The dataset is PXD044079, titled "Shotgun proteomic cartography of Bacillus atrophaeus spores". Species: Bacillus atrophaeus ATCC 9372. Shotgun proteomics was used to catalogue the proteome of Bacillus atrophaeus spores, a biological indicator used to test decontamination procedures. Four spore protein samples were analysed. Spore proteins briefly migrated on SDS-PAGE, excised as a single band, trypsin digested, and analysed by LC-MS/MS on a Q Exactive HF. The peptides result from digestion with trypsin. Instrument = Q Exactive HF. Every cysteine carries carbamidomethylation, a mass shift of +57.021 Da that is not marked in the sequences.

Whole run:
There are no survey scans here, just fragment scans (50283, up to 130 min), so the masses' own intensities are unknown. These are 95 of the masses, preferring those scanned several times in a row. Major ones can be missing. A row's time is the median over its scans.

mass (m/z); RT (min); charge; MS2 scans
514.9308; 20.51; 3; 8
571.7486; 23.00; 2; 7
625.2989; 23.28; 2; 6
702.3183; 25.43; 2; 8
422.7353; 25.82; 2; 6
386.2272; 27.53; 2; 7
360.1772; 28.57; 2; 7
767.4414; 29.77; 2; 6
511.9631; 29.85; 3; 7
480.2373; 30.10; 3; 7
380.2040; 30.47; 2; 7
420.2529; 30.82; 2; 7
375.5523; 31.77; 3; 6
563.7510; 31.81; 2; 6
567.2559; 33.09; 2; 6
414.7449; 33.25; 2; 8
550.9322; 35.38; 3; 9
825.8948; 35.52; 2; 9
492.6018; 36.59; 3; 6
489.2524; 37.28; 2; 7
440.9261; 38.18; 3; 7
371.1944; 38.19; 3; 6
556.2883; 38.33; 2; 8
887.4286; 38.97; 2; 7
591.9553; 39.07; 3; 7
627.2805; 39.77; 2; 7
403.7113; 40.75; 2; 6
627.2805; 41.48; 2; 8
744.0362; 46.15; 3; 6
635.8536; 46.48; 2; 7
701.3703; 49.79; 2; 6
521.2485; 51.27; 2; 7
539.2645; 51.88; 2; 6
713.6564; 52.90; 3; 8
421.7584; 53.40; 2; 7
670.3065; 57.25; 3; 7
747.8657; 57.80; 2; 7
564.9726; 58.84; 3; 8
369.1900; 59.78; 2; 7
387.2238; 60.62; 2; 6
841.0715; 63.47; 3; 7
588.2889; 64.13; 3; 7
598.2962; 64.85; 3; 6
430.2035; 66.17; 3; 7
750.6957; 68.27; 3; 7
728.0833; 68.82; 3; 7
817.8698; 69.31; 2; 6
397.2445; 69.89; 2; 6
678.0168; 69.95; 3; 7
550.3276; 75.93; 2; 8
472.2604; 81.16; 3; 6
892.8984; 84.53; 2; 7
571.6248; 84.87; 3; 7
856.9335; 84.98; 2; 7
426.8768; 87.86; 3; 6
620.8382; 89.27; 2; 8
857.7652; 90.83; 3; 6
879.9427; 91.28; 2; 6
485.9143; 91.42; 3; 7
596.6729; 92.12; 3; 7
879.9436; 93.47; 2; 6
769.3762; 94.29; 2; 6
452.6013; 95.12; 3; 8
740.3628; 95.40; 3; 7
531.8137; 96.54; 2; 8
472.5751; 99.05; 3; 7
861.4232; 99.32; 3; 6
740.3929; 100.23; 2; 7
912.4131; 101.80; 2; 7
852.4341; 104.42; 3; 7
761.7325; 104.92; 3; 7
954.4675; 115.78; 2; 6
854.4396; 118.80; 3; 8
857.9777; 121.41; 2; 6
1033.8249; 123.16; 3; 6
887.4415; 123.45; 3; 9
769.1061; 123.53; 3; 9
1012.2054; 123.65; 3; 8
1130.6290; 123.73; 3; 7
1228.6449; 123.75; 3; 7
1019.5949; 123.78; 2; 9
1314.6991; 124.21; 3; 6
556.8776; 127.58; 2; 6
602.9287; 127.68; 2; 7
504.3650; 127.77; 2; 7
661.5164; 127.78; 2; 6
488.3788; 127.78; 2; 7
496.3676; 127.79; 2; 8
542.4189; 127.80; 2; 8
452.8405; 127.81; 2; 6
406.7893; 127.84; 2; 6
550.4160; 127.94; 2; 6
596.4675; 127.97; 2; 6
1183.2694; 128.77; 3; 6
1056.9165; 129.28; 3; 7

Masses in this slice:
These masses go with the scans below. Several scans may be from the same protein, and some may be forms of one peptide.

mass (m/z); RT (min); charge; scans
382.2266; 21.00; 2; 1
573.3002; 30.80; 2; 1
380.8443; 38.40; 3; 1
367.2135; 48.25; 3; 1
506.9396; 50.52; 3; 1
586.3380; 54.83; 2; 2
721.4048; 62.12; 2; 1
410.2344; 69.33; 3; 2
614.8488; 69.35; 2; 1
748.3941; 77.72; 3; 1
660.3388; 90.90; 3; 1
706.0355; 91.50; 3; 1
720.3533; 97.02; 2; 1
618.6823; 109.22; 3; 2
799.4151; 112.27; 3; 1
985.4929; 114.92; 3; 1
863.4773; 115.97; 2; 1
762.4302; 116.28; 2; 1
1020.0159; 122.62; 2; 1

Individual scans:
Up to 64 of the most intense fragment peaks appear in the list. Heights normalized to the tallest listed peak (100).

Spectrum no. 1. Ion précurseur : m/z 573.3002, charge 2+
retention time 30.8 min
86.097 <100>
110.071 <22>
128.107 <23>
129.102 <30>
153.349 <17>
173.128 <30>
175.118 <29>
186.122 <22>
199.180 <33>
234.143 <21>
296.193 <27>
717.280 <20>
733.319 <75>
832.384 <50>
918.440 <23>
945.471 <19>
Call: VTIVSNNNER 90%
From: Hydrolase (BATR1942_11160, A0ABM5LYZ8)
Peak labels:
ion	m/z
immonium L/I	86.10
a2	173.13
y1	175.12
b3-H2O	296.19
y6	733.32
y7	832.38
y8	945.47

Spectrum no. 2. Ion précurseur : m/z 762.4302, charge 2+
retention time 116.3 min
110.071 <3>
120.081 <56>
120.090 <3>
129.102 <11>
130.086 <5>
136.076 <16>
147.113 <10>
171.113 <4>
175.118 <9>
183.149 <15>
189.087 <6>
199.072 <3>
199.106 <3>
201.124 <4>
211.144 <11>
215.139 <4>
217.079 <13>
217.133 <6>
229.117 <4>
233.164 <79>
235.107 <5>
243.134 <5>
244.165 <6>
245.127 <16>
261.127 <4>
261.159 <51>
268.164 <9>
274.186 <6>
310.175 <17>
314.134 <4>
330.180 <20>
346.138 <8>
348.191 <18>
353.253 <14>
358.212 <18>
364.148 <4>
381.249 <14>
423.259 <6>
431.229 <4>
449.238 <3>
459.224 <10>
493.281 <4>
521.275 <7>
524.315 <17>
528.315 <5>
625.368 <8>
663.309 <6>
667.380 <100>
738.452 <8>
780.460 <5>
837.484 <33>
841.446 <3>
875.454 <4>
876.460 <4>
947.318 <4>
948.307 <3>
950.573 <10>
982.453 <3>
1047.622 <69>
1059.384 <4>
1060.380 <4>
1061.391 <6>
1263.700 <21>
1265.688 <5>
Call: LFSEPLGIPFIYK 99%
From: Hydrolase (BATR1942_11160, A0ABM5LYZ8)
Peak labels:
ion	m/z
immonium F	120.08
y1-H2O	129.10
y1-NH3	130.09
immonium Y	136.08
y1	147.11
int(LG)	171.11
int(PL-CO)	183.15
int(PL)	211.14
int(PF-CO)	217.13
a2	233.16
int(FS)	235.11
int(PF)	245.13
b2	261.16
int(PLG)	268.16
y2	310.18
int(SEP)	314.13
b3-H2O	330.18
int(FSE-H2O)	346.14
b3	348.19
int(IPF)	358.21
int(FSE)	364.15
int(PLGI)	381.25
y3	423.26
b4-H2O	459.22
int(PFIY)	521.28
y9++	524.32
int(PLGIPF)	625.37
y5	667.38
y6	780.46
y7	837.48
y8	950.57
y9	1047.62
y11	1263.70

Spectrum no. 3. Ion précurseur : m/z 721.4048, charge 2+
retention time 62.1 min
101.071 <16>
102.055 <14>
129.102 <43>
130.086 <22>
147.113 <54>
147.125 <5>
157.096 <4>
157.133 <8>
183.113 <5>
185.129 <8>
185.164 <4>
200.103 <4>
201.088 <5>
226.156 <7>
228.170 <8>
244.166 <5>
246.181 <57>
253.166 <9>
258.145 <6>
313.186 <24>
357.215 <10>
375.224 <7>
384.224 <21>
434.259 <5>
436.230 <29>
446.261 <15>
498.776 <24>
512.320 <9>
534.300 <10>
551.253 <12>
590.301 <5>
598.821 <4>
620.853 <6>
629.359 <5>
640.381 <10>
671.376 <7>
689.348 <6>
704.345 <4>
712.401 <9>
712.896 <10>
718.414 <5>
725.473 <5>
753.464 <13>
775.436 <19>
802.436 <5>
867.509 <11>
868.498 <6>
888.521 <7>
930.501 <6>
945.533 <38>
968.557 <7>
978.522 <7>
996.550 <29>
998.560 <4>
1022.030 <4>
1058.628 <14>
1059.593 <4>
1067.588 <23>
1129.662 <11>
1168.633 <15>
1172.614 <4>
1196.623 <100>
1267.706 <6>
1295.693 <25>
Call: LRLEQLNEAEVK 99%
From: Rok (BATR1942_04885, A0ABN3Z7Q7)
Peak labels:
ion	m/z
immonium Q	101.07
immonium E	102.06
y1-H2O	129.10
y1-NH3	130.09
y1	147.11
int(EA)	201.09
y2-H2O	228.17
y2	246.18
b2-NH3	253.17
y3-H2O	357.22
y3	375.22
b7++	434.26
y4	446.26
b8++	498.78
b4	512.32
b9++	534.30
b10-NH3++	590.30
b10++	598.82
b5	640.38
y6	689.35
p-H2O++	712.40
p-NH3++	712.90
a6	725.47
b6	753.46
y7	802.44
b7	867.51
y8	930.50
a8	968.56
b8-H2O	978.52
b8	996.55
b9	1067.59
a10	1168.63
y10	1172.61
b10	1196.62
a11	1267.71
b11	1295.69
Probably co-isolated: ALQALGLGSDKIQK [z=2] - b2 185.13, b3 313.19, b4 384.22, y6 718.41, y7 775.44, y8 888.52, y9 945.53, y10 1058.63, y11 1129.66

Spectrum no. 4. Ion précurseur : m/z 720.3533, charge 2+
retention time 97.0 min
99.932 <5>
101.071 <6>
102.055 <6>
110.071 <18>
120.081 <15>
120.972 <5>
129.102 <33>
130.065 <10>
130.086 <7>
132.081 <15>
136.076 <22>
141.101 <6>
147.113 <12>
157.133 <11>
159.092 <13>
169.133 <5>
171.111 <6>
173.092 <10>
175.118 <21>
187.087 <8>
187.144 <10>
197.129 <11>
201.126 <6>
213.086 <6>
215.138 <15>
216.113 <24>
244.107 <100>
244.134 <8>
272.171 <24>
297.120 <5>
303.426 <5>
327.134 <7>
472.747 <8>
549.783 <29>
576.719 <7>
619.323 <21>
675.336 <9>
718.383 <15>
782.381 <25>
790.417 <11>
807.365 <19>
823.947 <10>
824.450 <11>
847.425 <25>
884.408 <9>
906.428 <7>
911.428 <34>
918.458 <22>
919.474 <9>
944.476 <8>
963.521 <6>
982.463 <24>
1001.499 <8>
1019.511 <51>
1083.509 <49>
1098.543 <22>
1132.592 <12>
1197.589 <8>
Call: GWITAEYSM[Oxidation]LPR 99%
From: Ribonuclease PH (rph, A0ABM5LZJ4)
Peak labels:
ion	m/z
immonium E	102.06
immonium Y	136.08
immonium W	159.09
y1	175.12
a2	216.11
b2	244.11
y2	272.17
y5	619.32
y6-CH4SO	718.38
y6	782.38
y7-CH4SO	847.43
y7	911.43
y8	982.46
y9-CH4SO	1019.51
y9	1083.51
y10-CH4SO	1132.59

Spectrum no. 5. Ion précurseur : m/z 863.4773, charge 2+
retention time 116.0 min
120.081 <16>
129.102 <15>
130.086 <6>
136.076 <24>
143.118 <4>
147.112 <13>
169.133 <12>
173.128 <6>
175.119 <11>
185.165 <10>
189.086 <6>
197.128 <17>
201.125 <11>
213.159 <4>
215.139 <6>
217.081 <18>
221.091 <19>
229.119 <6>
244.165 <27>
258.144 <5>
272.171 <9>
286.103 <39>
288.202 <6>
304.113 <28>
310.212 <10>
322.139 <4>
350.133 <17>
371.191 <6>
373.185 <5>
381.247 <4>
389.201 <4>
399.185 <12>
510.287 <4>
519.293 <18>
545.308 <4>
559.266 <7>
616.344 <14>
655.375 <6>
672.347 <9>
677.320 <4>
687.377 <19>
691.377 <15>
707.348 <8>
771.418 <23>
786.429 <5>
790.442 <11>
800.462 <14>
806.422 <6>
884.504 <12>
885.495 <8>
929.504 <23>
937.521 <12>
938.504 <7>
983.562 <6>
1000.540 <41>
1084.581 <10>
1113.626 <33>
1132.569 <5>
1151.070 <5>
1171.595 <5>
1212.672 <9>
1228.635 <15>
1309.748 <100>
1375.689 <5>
Call: SESLPVLAELAAQEIR 99%
From: Rok (BATR1942_04885, A0ABN3Z7Q7)
Peak labels:
ion	m/z
int(PV-CO)	169.13
int(SL-CO)	173.13
y1	175.12
int(VL-CO)	185.17
a2	189.09
int(PV)	197.13
int(SL)	201.13
int(VL)	213.16
b2	217.08
b3-H2O	286.10
y2	288.20
b3	304.11
int(LPV)	310.21
int(QEI)	371.19
int(PVLA)	381.25
b4-H2O	399.19
int(PVLAE)	510.29
y4	545.31
y5	616.34
y12++	655.38
y6	687.38
y7	800.46
y8	929.50
y9	1000.54
y10	1113.63
y12	1309.75
Probably co-isolated: YGEFGSFFVGNYLPK [z=2] - y1 147.11, b2 221.09, y2 244.17, b3 350.13, y6 691.38, y7 790.44, y9 1084.58, y11 1228.64

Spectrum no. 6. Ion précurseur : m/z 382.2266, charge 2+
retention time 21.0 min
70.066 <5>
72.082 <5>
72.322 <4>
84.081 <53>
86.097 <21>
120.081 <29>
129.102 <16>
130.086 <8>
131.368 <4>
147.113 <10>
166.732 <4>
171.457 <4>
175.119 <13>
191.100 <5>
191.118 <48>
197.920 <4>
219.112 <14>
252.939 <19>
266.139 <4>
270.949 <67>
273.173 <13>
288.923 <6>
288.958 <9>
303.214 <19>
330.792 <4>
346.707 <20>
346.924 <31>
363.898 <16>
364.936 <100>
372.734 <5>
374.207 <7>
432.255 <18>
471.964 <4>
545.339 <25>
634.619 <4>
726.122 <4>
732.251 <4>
Call: FALGLSR 85%
From: FMN/FAD-binding oxidoreductase (BATR1942_03215, A0ABM5LV28)
Peak labels:
ion	m/z
immonium L/I	86.10
immonium F	120.08
y1	175.12
a2	191.12
b2	219.11
y5++	273.17
y4	432.26
y5	545.34

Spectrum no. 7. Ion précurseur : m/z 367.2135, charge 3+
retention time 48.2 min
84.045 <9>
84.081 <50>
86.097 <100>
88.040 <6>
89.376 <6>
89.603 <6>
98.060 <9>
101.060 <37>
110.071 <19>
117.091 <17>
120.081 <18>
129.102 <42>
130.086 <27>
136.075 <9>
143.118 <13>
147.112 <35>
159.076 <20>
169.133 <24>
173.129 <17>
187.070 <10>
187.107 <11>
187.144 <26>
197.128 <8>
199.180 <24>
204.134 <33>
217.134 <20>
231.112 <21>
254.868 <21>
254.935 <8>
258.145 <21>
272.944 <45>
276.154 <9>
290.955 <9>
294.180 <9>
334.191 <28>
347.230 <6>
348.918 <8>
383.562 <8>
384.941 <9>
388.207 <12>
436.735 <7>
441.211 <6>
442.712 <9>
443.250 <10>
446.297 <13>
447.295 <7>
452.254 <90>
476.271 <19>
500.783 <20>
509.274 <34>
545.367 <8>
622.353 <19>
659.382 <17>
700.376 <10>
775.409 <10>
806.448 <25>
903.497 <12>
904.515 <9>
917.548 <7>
Call: VPPFLRGEGK 99%
From: Ribonuclease PH (rph, A0ABM5LZJ4)
Peak labels:
ion	m/z
immonium E-H2O	84.05
immonium K-NH3	84.08
immonium L/I	86.10
immonium F	120.08
y1-H2O	129.10
y1-NH3	130.09
y1	147.11
a2	169.13
y2-NH3	187.11
b2	197.13
y2	204.13
b3	294.18
y9+++	334.19
y8-H2O++	443.25
y8++	452.25
y9++	500.78
y6	659.38
int(PFLRGE)	700.38
y7	806.45
y8	903.50

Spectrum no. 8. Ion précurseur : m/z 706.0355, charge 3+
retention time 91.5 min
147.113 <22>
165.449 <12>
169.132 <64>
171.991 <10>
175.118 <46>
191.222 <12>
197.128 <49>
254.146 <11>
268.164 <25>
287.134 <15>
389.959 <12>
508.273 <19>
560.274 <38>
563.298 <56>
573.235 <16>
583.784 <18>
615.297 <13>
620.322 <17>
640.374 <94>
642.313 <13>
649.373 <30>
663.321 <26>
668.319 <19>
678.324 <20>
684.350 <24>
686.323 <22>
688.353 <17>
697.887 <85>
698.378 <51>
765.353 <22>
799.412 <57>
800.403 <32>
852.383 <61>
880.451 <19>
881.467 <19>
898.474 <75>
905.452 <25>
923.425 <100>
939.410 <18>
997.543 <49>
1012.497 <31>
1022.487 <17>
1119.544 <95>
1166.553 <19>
Call: NGYHTILVVPVASSDGMVTR 99%
From: Hydrolase (BATR1942_11160, A0ABM5LYZ8)
Peak labels:
ion	m/z
int(VP-CO)	169.13
y1	175.12
int(VP)	197.13
int(PVA)	268.16
y11++	560.27
y5	563.30
b5	573.24
b6-H2O	668.32
y6	678.32
b6	686.32
y7	765.35
b7	799.41
y8	852.38
b8	898.47
y9	923.43
b9	997.54
y10	1022.49
y11	1119.54

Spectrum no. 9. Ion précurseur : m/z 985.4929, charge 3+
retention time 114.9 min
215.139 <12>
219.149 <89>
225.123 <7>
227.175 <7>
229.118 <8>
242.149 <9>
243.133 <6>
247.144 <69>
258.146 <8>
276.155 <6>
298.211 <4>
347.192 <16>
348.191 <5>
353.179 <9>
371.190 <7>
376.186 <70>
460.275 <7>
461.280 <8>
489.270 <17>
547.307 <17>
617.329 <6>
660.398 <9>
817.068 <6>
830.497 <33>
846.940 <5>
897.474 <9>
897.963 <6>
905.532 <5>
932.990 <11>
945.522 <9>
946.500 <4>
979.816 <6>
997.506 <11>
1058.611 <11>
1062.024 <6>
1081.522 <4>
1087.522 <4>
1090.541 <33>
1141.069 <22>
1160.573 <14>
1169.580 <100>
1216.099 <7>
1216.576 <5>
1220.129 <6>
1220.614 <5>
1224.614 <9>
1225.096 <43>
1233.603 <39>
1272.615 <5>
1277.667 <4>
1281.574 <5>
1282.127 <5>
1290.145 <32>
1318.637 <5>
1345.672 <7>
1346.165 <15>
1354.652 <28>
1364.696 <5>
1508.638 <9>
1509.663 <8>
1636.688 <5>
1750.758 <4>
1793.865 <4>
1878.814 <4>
Call: FVELQGTGEEATFSREDLDGLLSLAEK 99%
From: Ribonuclease PH (rph, A0ABM5LZJ4)
Peak labels:
ion	m/z
int(EL-CO)	215.14
a2	219.15
int(EL-H2O)	225.12
int(LL)	227.18
int(VE)	229.12
int(LQ)	242.15
int(EL)	243.13
b2	247.14
y2-H2O	258.15
y2	276.16
y3	347.19
a3	348.19
int(ELQ-H2O)	353.18
int(ELQ)	371.19
b3	376.19
y4	460.28
b4	489.27
y5	547.31
b5	617.33
y6	660.40
y8	830.50
y15++	846.94
y16++	897.47
y17++	932.99
y9	945.52
p-NH3+++	979.82
y18++	997.51
y10	1058.61
y19++	1062.02
y20-H2O++	1081.52
y20++	1090.54
y21++	1141.07
y22-H2O++	1160.57
y22++	1169.58
y23-NH3++	1225.10
y23++	1233.60
y24++	1290.15
y25-H2O++	1345.67
y25-NH3++	1346.17
y25++	1354.65

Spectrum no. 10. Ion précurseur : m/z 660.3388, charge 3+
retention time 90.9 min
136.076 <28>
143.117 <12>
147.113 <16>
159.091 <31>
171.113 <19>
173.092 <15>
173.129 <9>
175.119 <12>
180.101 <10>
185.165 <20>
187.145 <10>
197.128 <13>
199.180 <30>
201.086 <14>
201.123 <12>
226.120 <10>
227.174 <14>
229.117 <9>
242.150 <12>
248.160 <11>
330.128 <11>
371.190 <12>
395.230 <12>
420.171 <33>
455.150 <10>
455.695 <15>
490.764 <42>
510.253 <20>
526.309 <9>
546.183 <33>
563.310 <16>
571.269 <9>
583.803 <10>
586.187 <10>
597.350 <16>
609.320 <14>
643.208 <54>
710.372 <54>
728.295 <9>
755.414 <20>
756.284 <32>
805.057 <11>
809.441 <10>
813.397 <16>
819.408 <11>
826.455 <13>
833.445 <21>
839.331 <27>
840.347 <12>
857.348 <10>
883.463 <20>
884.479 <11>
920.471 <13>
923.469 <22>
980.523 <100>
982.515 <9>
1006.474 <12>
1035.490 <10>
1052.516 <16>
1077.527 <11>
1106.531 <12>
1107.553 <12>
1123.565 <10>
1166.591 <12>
Call: IGAEIEAEWPGASAAITHR 99%
From: Molybdenum cofactor biosynthesis protein MoaE (BATR1942_04915, A0ABM5LVQ2)
Peak labels:
ion	m/z
a2	143.12
immonium W	159.09
b2	171.11
y1	175.12
int(PGA)	226.12
b3	242.15
int(EAE)	330.13
b4	371.19
y10++	490.76
y4	526.31
y11++	583.80
y5	597.35
y7	755.41
y8-NH3	809.44
b8	813.40
y8	826.46
y9	883.46
y10	980.52
y11	1166.59

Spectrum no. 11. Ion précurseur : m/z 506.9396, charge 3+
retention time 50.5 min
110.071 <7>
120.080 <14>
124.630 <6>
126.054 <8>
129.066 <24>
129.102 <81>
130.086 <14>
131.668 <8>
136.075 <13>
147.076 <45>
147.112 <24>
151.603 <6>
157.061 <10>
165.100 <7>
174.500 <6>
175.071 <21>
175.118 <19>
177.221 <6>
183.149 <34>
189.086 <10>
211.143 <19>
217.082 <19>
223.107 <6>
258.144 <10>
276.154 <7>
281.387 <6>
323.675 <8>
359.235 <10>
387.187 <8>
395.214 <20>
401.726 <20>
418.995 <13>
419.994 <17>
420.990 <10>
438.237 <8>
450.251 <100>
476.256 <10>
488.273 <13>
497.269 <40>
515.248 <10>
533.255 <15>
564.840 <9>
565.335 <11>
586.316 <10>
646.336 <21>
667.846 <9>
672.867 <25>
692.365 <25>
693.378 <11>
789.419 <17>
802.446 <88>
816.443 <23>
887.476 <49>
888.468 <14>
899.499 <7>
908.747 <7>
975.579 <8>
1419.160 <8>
Call: SSSELKAGLLQEEK 99%
From: YwhD family protein (BATR1942_16725, A0ABN3ZEA0)
Peak labels:
ion	m/z
y1-H2O	129.10
y1-NH3	130.09
a2	147.08
y1	147.11
b2-H2O	157.06
b2	175.07
y2-H2O	258.14
y2	276.15
y5++	323.68
y3-H2O	387.19
y4-H2O	515.25
y4	533.26
y10++	564.84
y5	646.34
y12++	672.87
y7	816.44
y8	887.48

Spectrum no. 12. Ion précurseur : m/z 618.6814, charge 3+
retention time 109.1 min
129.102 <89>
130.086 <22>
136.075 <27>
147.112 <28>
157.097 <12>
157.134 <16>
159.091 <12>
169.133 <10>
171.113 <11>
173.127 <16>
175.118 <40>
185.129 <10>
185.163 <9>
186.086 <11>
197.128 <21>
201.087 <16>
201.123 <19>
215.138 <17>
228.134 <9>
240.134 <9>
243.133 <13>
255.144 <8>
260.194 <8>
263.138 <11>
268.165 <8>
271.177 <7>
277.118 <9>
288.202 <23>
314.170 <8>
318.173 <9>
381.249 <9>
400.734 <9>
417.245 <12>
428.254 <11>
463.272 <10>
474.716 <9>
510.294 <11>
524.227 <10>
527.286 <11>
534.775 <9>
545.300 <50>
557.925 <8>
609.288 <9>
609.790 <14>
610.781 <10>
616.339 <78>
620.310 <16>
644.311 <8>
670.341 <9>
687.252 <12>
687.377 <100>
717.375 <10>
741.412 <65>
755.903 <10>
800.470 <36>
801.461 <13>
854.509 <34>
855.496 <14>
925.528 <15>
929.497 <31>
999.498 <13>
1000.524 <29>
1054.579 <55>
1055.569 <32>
Relative to scan 5, the neutral mass is about 128.08 Da heavier. Recurring here: that scan's y1, y2, y5, y6, y7, y8 and y9.
Call: KSESLPVLAELAAQEIR 99%
From: Rok (BATR1942_04885, A0ABN3Z7Q7)
Peak labels:
ion	m/z
int(LA-CO)	157.13
int(PV-CO)	169.13
int(SL-CO)	173.13
y1	175.12
int(LA)	185.13
int(PV)	197.13
int(AE)	201.09
int(SL)	201.12
int(EL-CO)	215.14
int(EL)	243.13
y2-NH3	271.18
y2	288.20
int(LAE)	314.17
int(PVLA)	381.25
y7++	400.73
y3	417.25
b9++	463.27
int(PVLAE)	510.29
b5-H2O	527.29
b5	545.30
y5	616.34
y6-NH3	670.34
y6	687.38
b7	741.41
y7	800.47
b8	854.51
b9	925.53
y8	929.50
y9	1000.52
b10	1054.58

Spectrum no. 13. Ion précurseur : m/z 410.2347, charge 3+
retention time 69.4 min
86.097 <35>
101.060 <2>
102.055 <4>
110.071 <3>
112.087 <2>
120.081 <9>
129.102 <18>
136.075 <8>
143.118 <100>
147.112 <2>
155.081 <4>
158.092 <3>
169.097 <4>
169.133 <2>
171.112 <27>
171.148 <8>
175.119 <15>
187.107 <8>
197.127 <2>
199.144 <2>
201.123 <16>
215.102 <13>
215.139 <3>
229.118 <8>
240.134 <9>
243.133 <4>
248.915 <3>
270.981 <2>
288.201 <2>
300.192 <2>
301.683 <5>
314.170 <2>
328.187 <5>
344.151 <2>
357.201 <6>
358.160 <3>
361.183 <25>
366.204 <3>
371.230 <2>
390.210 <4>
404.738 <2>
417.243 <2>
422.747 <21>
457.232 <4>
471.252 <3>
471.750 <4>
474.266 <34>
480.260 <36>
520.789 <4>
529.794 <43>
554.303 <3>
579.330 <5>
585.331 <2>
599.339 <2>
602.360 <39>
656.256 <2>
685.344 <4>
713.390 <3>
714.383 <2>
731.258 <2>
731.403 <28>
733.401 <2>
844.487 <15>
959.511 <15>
Call: AVVDLEKLGER 99%
From: Ribonuclease PH (rph, A0ABM5LZJ4)
Peak labels:
ion	m/z
immonium L/I	86.10
immonium E	102.06
immonium R-NH3	112.09
a2	143.12
y1-NH3	158.09
b2	171.11
int(VV-CO)	171.15
y1	175.12
int(VD-CO)	187.11
int(VV)	199.14
int(DL-CO)	201.12
int(VD)	215.10
int(LE-CO)	215.14
int(DL)	229.12
int(LE)	243.13
y5++	301.68
int(VVD)	314.17
int(VDL)	328.19
y6-H2O++	357.20
int(DLE)	358.16
y3	361.18
y6++	366.20
int(LEK)	371.23
y7++	422.75
int(VDLE)	457.23
y8-H2O++	471.25
y8-NH3++	471.75
y4	474.27
y8++	480.26
y9-H2O++	520.79
y9++	529.79
y10++	579.33
y5-NH3	585.33
y5	602.36
y6-H2O	713.39
y6-NH3	714.38
y6	731.40
y7	844.49
y8	959.51

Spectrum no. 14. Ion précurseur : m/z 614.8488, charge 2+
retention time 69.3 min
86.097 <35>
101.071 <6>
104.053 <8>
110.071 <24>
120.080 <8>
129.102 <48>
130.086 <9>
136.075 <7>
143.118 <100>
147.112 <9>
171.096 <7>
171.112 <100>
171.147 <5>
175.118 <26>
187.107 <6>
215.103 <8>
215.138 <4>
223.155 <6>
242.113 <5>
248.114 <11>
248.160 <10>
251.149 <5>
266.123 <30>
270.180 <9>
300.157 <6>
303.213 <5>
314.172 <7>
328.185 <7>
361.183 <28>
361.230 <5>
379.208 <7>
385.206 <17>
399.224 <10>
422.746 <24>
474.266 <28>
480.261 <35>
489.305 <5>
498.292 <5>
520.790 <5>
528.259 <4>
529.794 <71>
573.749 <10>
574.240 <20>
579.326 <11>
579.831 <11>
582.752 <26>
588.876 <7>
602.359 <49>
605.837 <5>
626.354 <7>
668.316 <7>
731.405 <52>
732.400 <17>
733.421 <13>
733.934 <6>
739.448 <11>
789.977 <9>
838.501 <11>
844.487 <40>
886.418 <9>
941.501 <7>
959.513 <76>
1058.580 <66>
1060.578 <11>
The same neutral mass as scan 13, at another charge and at about the same time. Recurring here: that scan's y5, y6, y7, y7++, y8, y8++, y9++ and y10++.
Call: AVVDLEKLGER 99%
From: Ribonuclease PH (rph, A0ABM5LZJ4)
Peak labels:
ion	m/z
immonium L/I	86.10
a2	143.12
b2	171.11
y1	175.12
int(VD-CO)	187.11
int(VD)	215.10
b3	270.18
int(LGE)	300.16
int(VVD)	314.17
int(VDL)	328.19
y3	361.18
b4	385.21
y7++	422.75
y4	474.27
y8++	480.26
b5	498.29
y9-H2O++	520.79
y9++	529.79
y10++	579.33
y10++ 13C	579.83
y5	602.36
p-H2O++	605.84
y6	731.41
y7	844.49
y8-H2O	941.50
y8	959.51
y9	1058.58
Probably co-isolated: GAHIGTMPLKVIHQLTK [z=3] - y1 147.11, y2 248.16, b3 266.12, b4 379.21, y4 489.31, b7 668.32, y6 739.45

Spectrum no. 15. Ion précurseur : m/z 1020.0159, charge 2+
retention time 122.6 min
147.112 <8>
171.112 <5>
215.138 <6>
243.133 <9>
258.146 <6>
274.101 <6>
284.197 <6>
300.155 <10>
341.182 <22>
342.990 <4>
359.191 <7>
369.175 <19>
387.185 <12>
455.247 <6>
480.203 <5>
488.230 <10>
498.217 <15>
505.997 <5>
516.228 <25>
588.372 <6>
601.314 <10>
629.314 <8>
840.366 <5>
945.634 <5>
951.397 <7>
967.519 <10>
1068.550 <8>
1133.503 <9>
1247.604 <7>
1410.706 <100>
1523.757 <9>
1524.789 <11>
Call: ESGLEIPNMTTFMQSLIK 90%
From: Rok (BATR1942_04885, A0ABN3Z7Q7)
Peak labels:
ion	m/z
y1	147.11
int(GL)	171.11
int(LE-CO)	215.14
int(LE)	243.13
int(SGL)	258.15
b3	274.10
int(GLE)	300.16
a4	359.19
b4-H2O	369.18
b4	387.19
a5	488.23
b5-H2O	498.22
b5	516.23
y5	588.37
a6	601.31
b6	629.31
y8	967.52
y12	1410.71

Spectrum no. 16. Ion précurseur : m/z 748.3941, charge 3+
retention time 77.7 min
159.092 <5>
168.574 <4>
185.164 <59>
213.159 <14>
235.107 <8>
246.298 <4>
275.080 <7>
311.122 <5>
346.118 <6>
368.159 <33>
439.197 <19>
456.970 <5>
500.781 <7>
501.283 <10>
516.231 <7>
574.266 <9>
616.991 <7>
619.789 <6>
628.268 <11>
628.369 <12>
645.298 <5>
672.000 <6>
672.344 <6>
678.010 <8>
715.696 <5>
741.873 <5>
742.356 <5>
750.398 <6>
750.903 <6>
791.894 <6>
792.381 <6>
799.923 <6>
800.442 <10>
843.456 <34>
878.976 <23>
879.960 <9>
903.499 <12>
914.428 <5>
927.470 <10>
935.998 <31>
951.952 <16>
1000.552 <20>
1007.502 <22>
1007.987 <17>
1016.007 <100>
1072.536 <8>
Call: VICNASVEDRVPPFLRGEGK 99%
From: Ribonuclease PH (rph, A0ABM5LZJ4)
Peak labels:
ion	m/z
a2	185.16
b2	213.16
int(CN)	275.08
int(CNA)	346.12
y9++	500.78
b6-NH3	628.27
y11++	628.37
b6	645.30
y13++	750.40
y13++ 13C	750.90
y14++	799.92
y15++	843.46
y16++	878.98
y8	903.50
b16++	927.47
y17++	936.00
y9	1000.55
y18-NH3++	1007.50
y18++	1016.01
y19++	1072.54

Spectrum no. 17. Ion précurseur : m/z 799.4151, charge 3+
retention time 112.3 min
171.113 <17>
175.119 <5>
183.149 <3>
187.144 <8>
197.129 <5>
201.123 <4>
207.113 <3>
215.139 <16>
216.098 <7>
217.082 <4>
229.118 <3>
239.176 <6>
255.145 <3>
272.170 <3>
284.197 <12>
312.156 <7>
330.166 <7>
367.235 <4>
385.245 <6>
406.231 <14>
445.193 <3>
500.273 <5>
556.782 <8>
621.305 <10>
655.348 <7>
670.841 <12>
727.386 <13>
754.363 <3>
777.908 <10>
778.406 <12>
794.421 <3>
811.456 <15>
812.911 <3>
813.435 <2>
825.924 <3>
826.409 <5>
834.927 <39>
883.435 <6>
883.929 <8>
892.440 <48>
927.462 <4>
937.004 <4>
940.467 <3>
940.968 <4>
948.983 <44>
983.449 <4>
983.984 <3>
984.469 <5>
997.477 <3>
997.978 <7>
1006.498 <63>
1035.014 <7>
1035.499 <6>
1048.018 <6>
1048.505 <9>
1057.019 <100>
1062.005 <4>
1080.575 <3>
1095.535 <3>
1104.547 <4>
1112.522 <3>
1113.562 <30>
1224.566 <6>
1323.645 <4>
Call: GIITDLDNTLVEWDRPNATPR 99%
From: Hydrolase (BATR1942_11160, A0ABM5LYZ8)
Peak labels:
ion	m/z
b2	171.11
y1	175.12
int(IT-CO)	187.14
int(IT-H2O)	197.13
int(DL-CO)	201.12
int(IT)	215.14
int(NT)	216.10
int(TD)	217.08
int(DL)	229.12
y2-NH3	255.15
y2	272.17
b3	284.20
int(ITD-H2O)	312.16
int(ITD)	330.17
b4-H2O	367.24
b4	385.25
y7++	406.23
int(TDLD)	445.19
b5	500.27
y9++	556.78
y10++	621.31
y6	655.35
y11++	670.84
y12++	727.39
y13++	777.91
y13++ 13C	778.41
y7-NH3	794.42
y7	811.46
y14-H2O++	825.92
y14-NH3++	826.41
y14++	834.93
y15-H2O++	883.44
y15-NH3++	883.93
y15++	892.44
y16-NH3++	940.47
y16-NH3++ 13C	940.97
y16++	948.98
y17-NH3++	997.98
y17++	1006.50
y18-H2O++	1048.02
y18-NH3++	1048.51
y18++	1057.02
y9-NH3	1095.54
y19-H2O++	1104.55
y19++	1113.56
y10-NH3	1224.57
y11-NH3	1323.65

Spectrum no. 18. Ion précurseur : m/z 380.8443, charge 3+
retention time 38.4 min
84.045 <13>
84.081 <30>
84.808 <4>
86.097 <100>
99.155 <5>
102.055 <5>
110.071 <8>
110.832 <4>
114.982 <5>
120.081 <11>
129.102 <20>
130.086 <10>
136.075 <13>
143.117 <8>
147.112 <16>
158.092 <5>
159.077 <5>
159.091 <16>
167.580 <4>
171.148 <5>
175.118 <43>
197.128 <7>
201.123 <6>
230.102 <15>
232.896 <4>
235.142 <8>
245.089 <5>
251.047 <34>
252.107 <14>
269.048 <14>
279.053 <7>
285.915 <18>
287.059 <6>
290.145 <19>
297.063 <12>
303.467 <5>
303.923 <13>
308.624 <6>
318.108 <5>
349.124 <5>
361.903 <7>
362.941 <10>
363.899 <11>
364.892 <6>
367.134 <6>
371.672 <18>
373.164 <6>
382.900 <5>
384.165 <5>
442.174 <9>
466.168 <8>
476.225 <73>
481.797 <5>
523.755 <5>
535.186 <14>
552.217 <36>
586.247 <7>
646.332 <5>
Call: NHDQGLWDR 99%
From: YwhD family protein (BATR1942_16725, A0ABN3ZEA0)
Peak labels:
ion	m/z
immonium Q-NH3	84.05
immonium L/I	86.10
immonium H	110.07
y1-NH3	158.09
immonium W	159.09
y1	175.12
y3-NH3++	230.10
b2	252.11
y2	290.15
b3-H2O	349.12
b3	367.13
y3	476.23
b5-NH3	535.19
b5	552.22
y5	646.33

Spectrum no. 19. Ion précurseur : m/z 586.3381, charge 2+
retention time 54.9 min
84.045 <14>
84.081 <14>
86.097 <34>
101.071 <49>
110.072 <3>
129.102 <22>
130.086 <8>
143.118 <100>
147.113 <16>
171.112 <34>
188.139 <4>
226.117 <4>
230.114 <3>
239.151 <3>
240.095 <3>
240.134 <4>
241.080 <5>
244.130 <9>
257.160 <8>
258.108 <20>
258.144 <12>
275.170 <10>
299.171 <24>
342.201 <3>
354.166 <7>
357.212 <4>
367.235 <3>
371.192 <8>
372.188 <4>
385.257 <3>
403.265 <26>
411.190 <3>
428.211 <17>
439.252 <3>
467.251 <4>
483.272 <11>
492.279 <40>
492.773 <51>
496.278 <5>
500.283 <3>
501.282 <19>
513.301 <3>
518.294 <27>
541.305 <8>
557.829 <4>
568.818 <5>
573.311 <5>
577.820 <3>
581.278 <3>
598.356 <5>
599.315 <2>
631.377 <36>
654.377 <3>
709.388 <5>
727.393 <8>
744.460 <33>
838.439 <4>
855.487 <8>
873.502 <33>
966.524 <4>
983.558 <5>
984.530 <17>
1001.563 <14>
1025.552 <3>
Call: GIQELIDKQK 99%
From: Ribonuclease PH (rph, A0ABM5LZJ4)
Peak labels:
ion	m/z
immonium E-H2O	84.05
immonium K-NH3	84.08
immonium L/I	86.10
immonium Q	101.07
y1-H2O	129.10
y1-NH3	130.09
a2	143.12
y1	147.11
b2	171.11
int(QE-CO)	230.11
int(QE-H2O)	240.10
int(DK)	244.13
y2-H2O	257.16
int(QE)	258.11
y2-NH3	258.14
y2	275.17
b3	299.17
int(LID)	342.20
int(IDK)	357.21
int(IQE)	371.19
int(DKQ)	372.19
y3-H2O	385.26
y3	403.27
b4-NH3	411.19
b4	428.21
y8-H2O++	492.28
y8-NH3++	492.77
y4-H2O	500.28
y8++	501.28
a5	513.30
y4	518.29
b5	541.31
y9++	557.83
p-NH3++	577.82
y5	631.38
b6	654.38
y6	744.46
y7-H2O	855.49
y7	873.50
y8-H2O	983.56
y8-NH3	984.53
y8	1001.56
b9	1025.55

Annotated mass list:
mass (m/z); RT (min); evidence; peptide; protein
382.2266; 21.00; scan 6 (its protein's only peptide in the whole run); FALGLSR; FMN/FAD-binding oxidoreductase (A0ABM5LV28) (rests on one peptide)
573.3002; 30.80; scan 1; VTIVSNNNER; Hydrolase (A0ABM5LYZ8)
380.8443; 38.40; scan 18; NHDQGLWDR; YwhD family protein (A0ABN3ZEA0)
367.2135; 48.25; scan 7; VPPFLRGEGK; rph
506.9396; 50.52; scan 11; SSSELKAGLLQEEK; YwhD family protein (A0ABN3ZEA0)
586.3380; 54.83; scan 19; GIQELIDKQK; rph
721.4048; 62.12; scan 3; LRLEQLNEAEVK; Rok (A0ABN3Z7Q7)
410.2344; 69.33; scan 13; AVVDLEKLGER; rph
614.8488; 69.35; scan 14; AVVDLEKLGER; rph
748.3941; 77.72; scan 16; VICNASVEDRVPPFLRGEGK; rph
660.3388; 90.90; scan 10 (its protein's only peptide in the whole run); IGAEIEAEWPGASAAITHR; Molybdenum cofactor biosynthesis protein MoaE (A0ABM5LVQ2) (rests on one peptide)
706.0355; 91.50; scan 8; NGYHTILVVPVASSDGMVTR; Hydrolase (A0ABM5LYZ8)
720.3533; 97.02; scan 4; GWITAEYSM[Oxidation]LPR; rph
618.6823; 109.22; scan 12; KSESLPVLAELAAQEIR; Rok (A0ABN3Z7Q7)
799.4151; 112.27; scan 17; GIITDLDNTLVEWDRPNATPR; Hydrolase (A0ABM5LYZ8)
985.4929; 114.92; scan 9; FVELQGTGEEATFSREDLDGLLSLAEK; rph
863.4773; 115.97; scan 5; SESLPVLAELAAQEIR; Rok (A0ABN3Z7Q7)
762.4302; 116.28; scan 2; LFSEPLGIPFIYK; Hydrolase (A0ABM5LYZ8)
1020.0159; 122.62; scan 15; ESGLEIPNMTTFMQSLIK; Rok (A0ABN3Z7Q7)

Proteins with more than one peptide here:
- Scans 1, 2, 8 and 17: 4 peptides of Hydrolase (BATR1942_11160, A0ABM5LYZ8). These scans cover residues 30-50, 65-74, 78-90 and 130-149 of its 172 residues.
- Scans 3, 5, 12 and 15: 4 peptides of Rok (BATR1942_04885, A0ABN3Z7Q7). These scans cover residues 10-21, 59-75 and 145-162 of its 191 residues.
- Scans 4, 7, 9, 13, 14, 16 and 19: 6 peptides of Ribonuclease PH (rph, A0ABM5LZJ4). These scans cover residues 37-68, 100-110 and 198-234 of its 245 residues.
- Scans 11 and 18: 2 peptides of YwhD family protein (BATR1942_16725, A0ABN3ZEA0). These scans cover residues 151-173 of its 173 residues.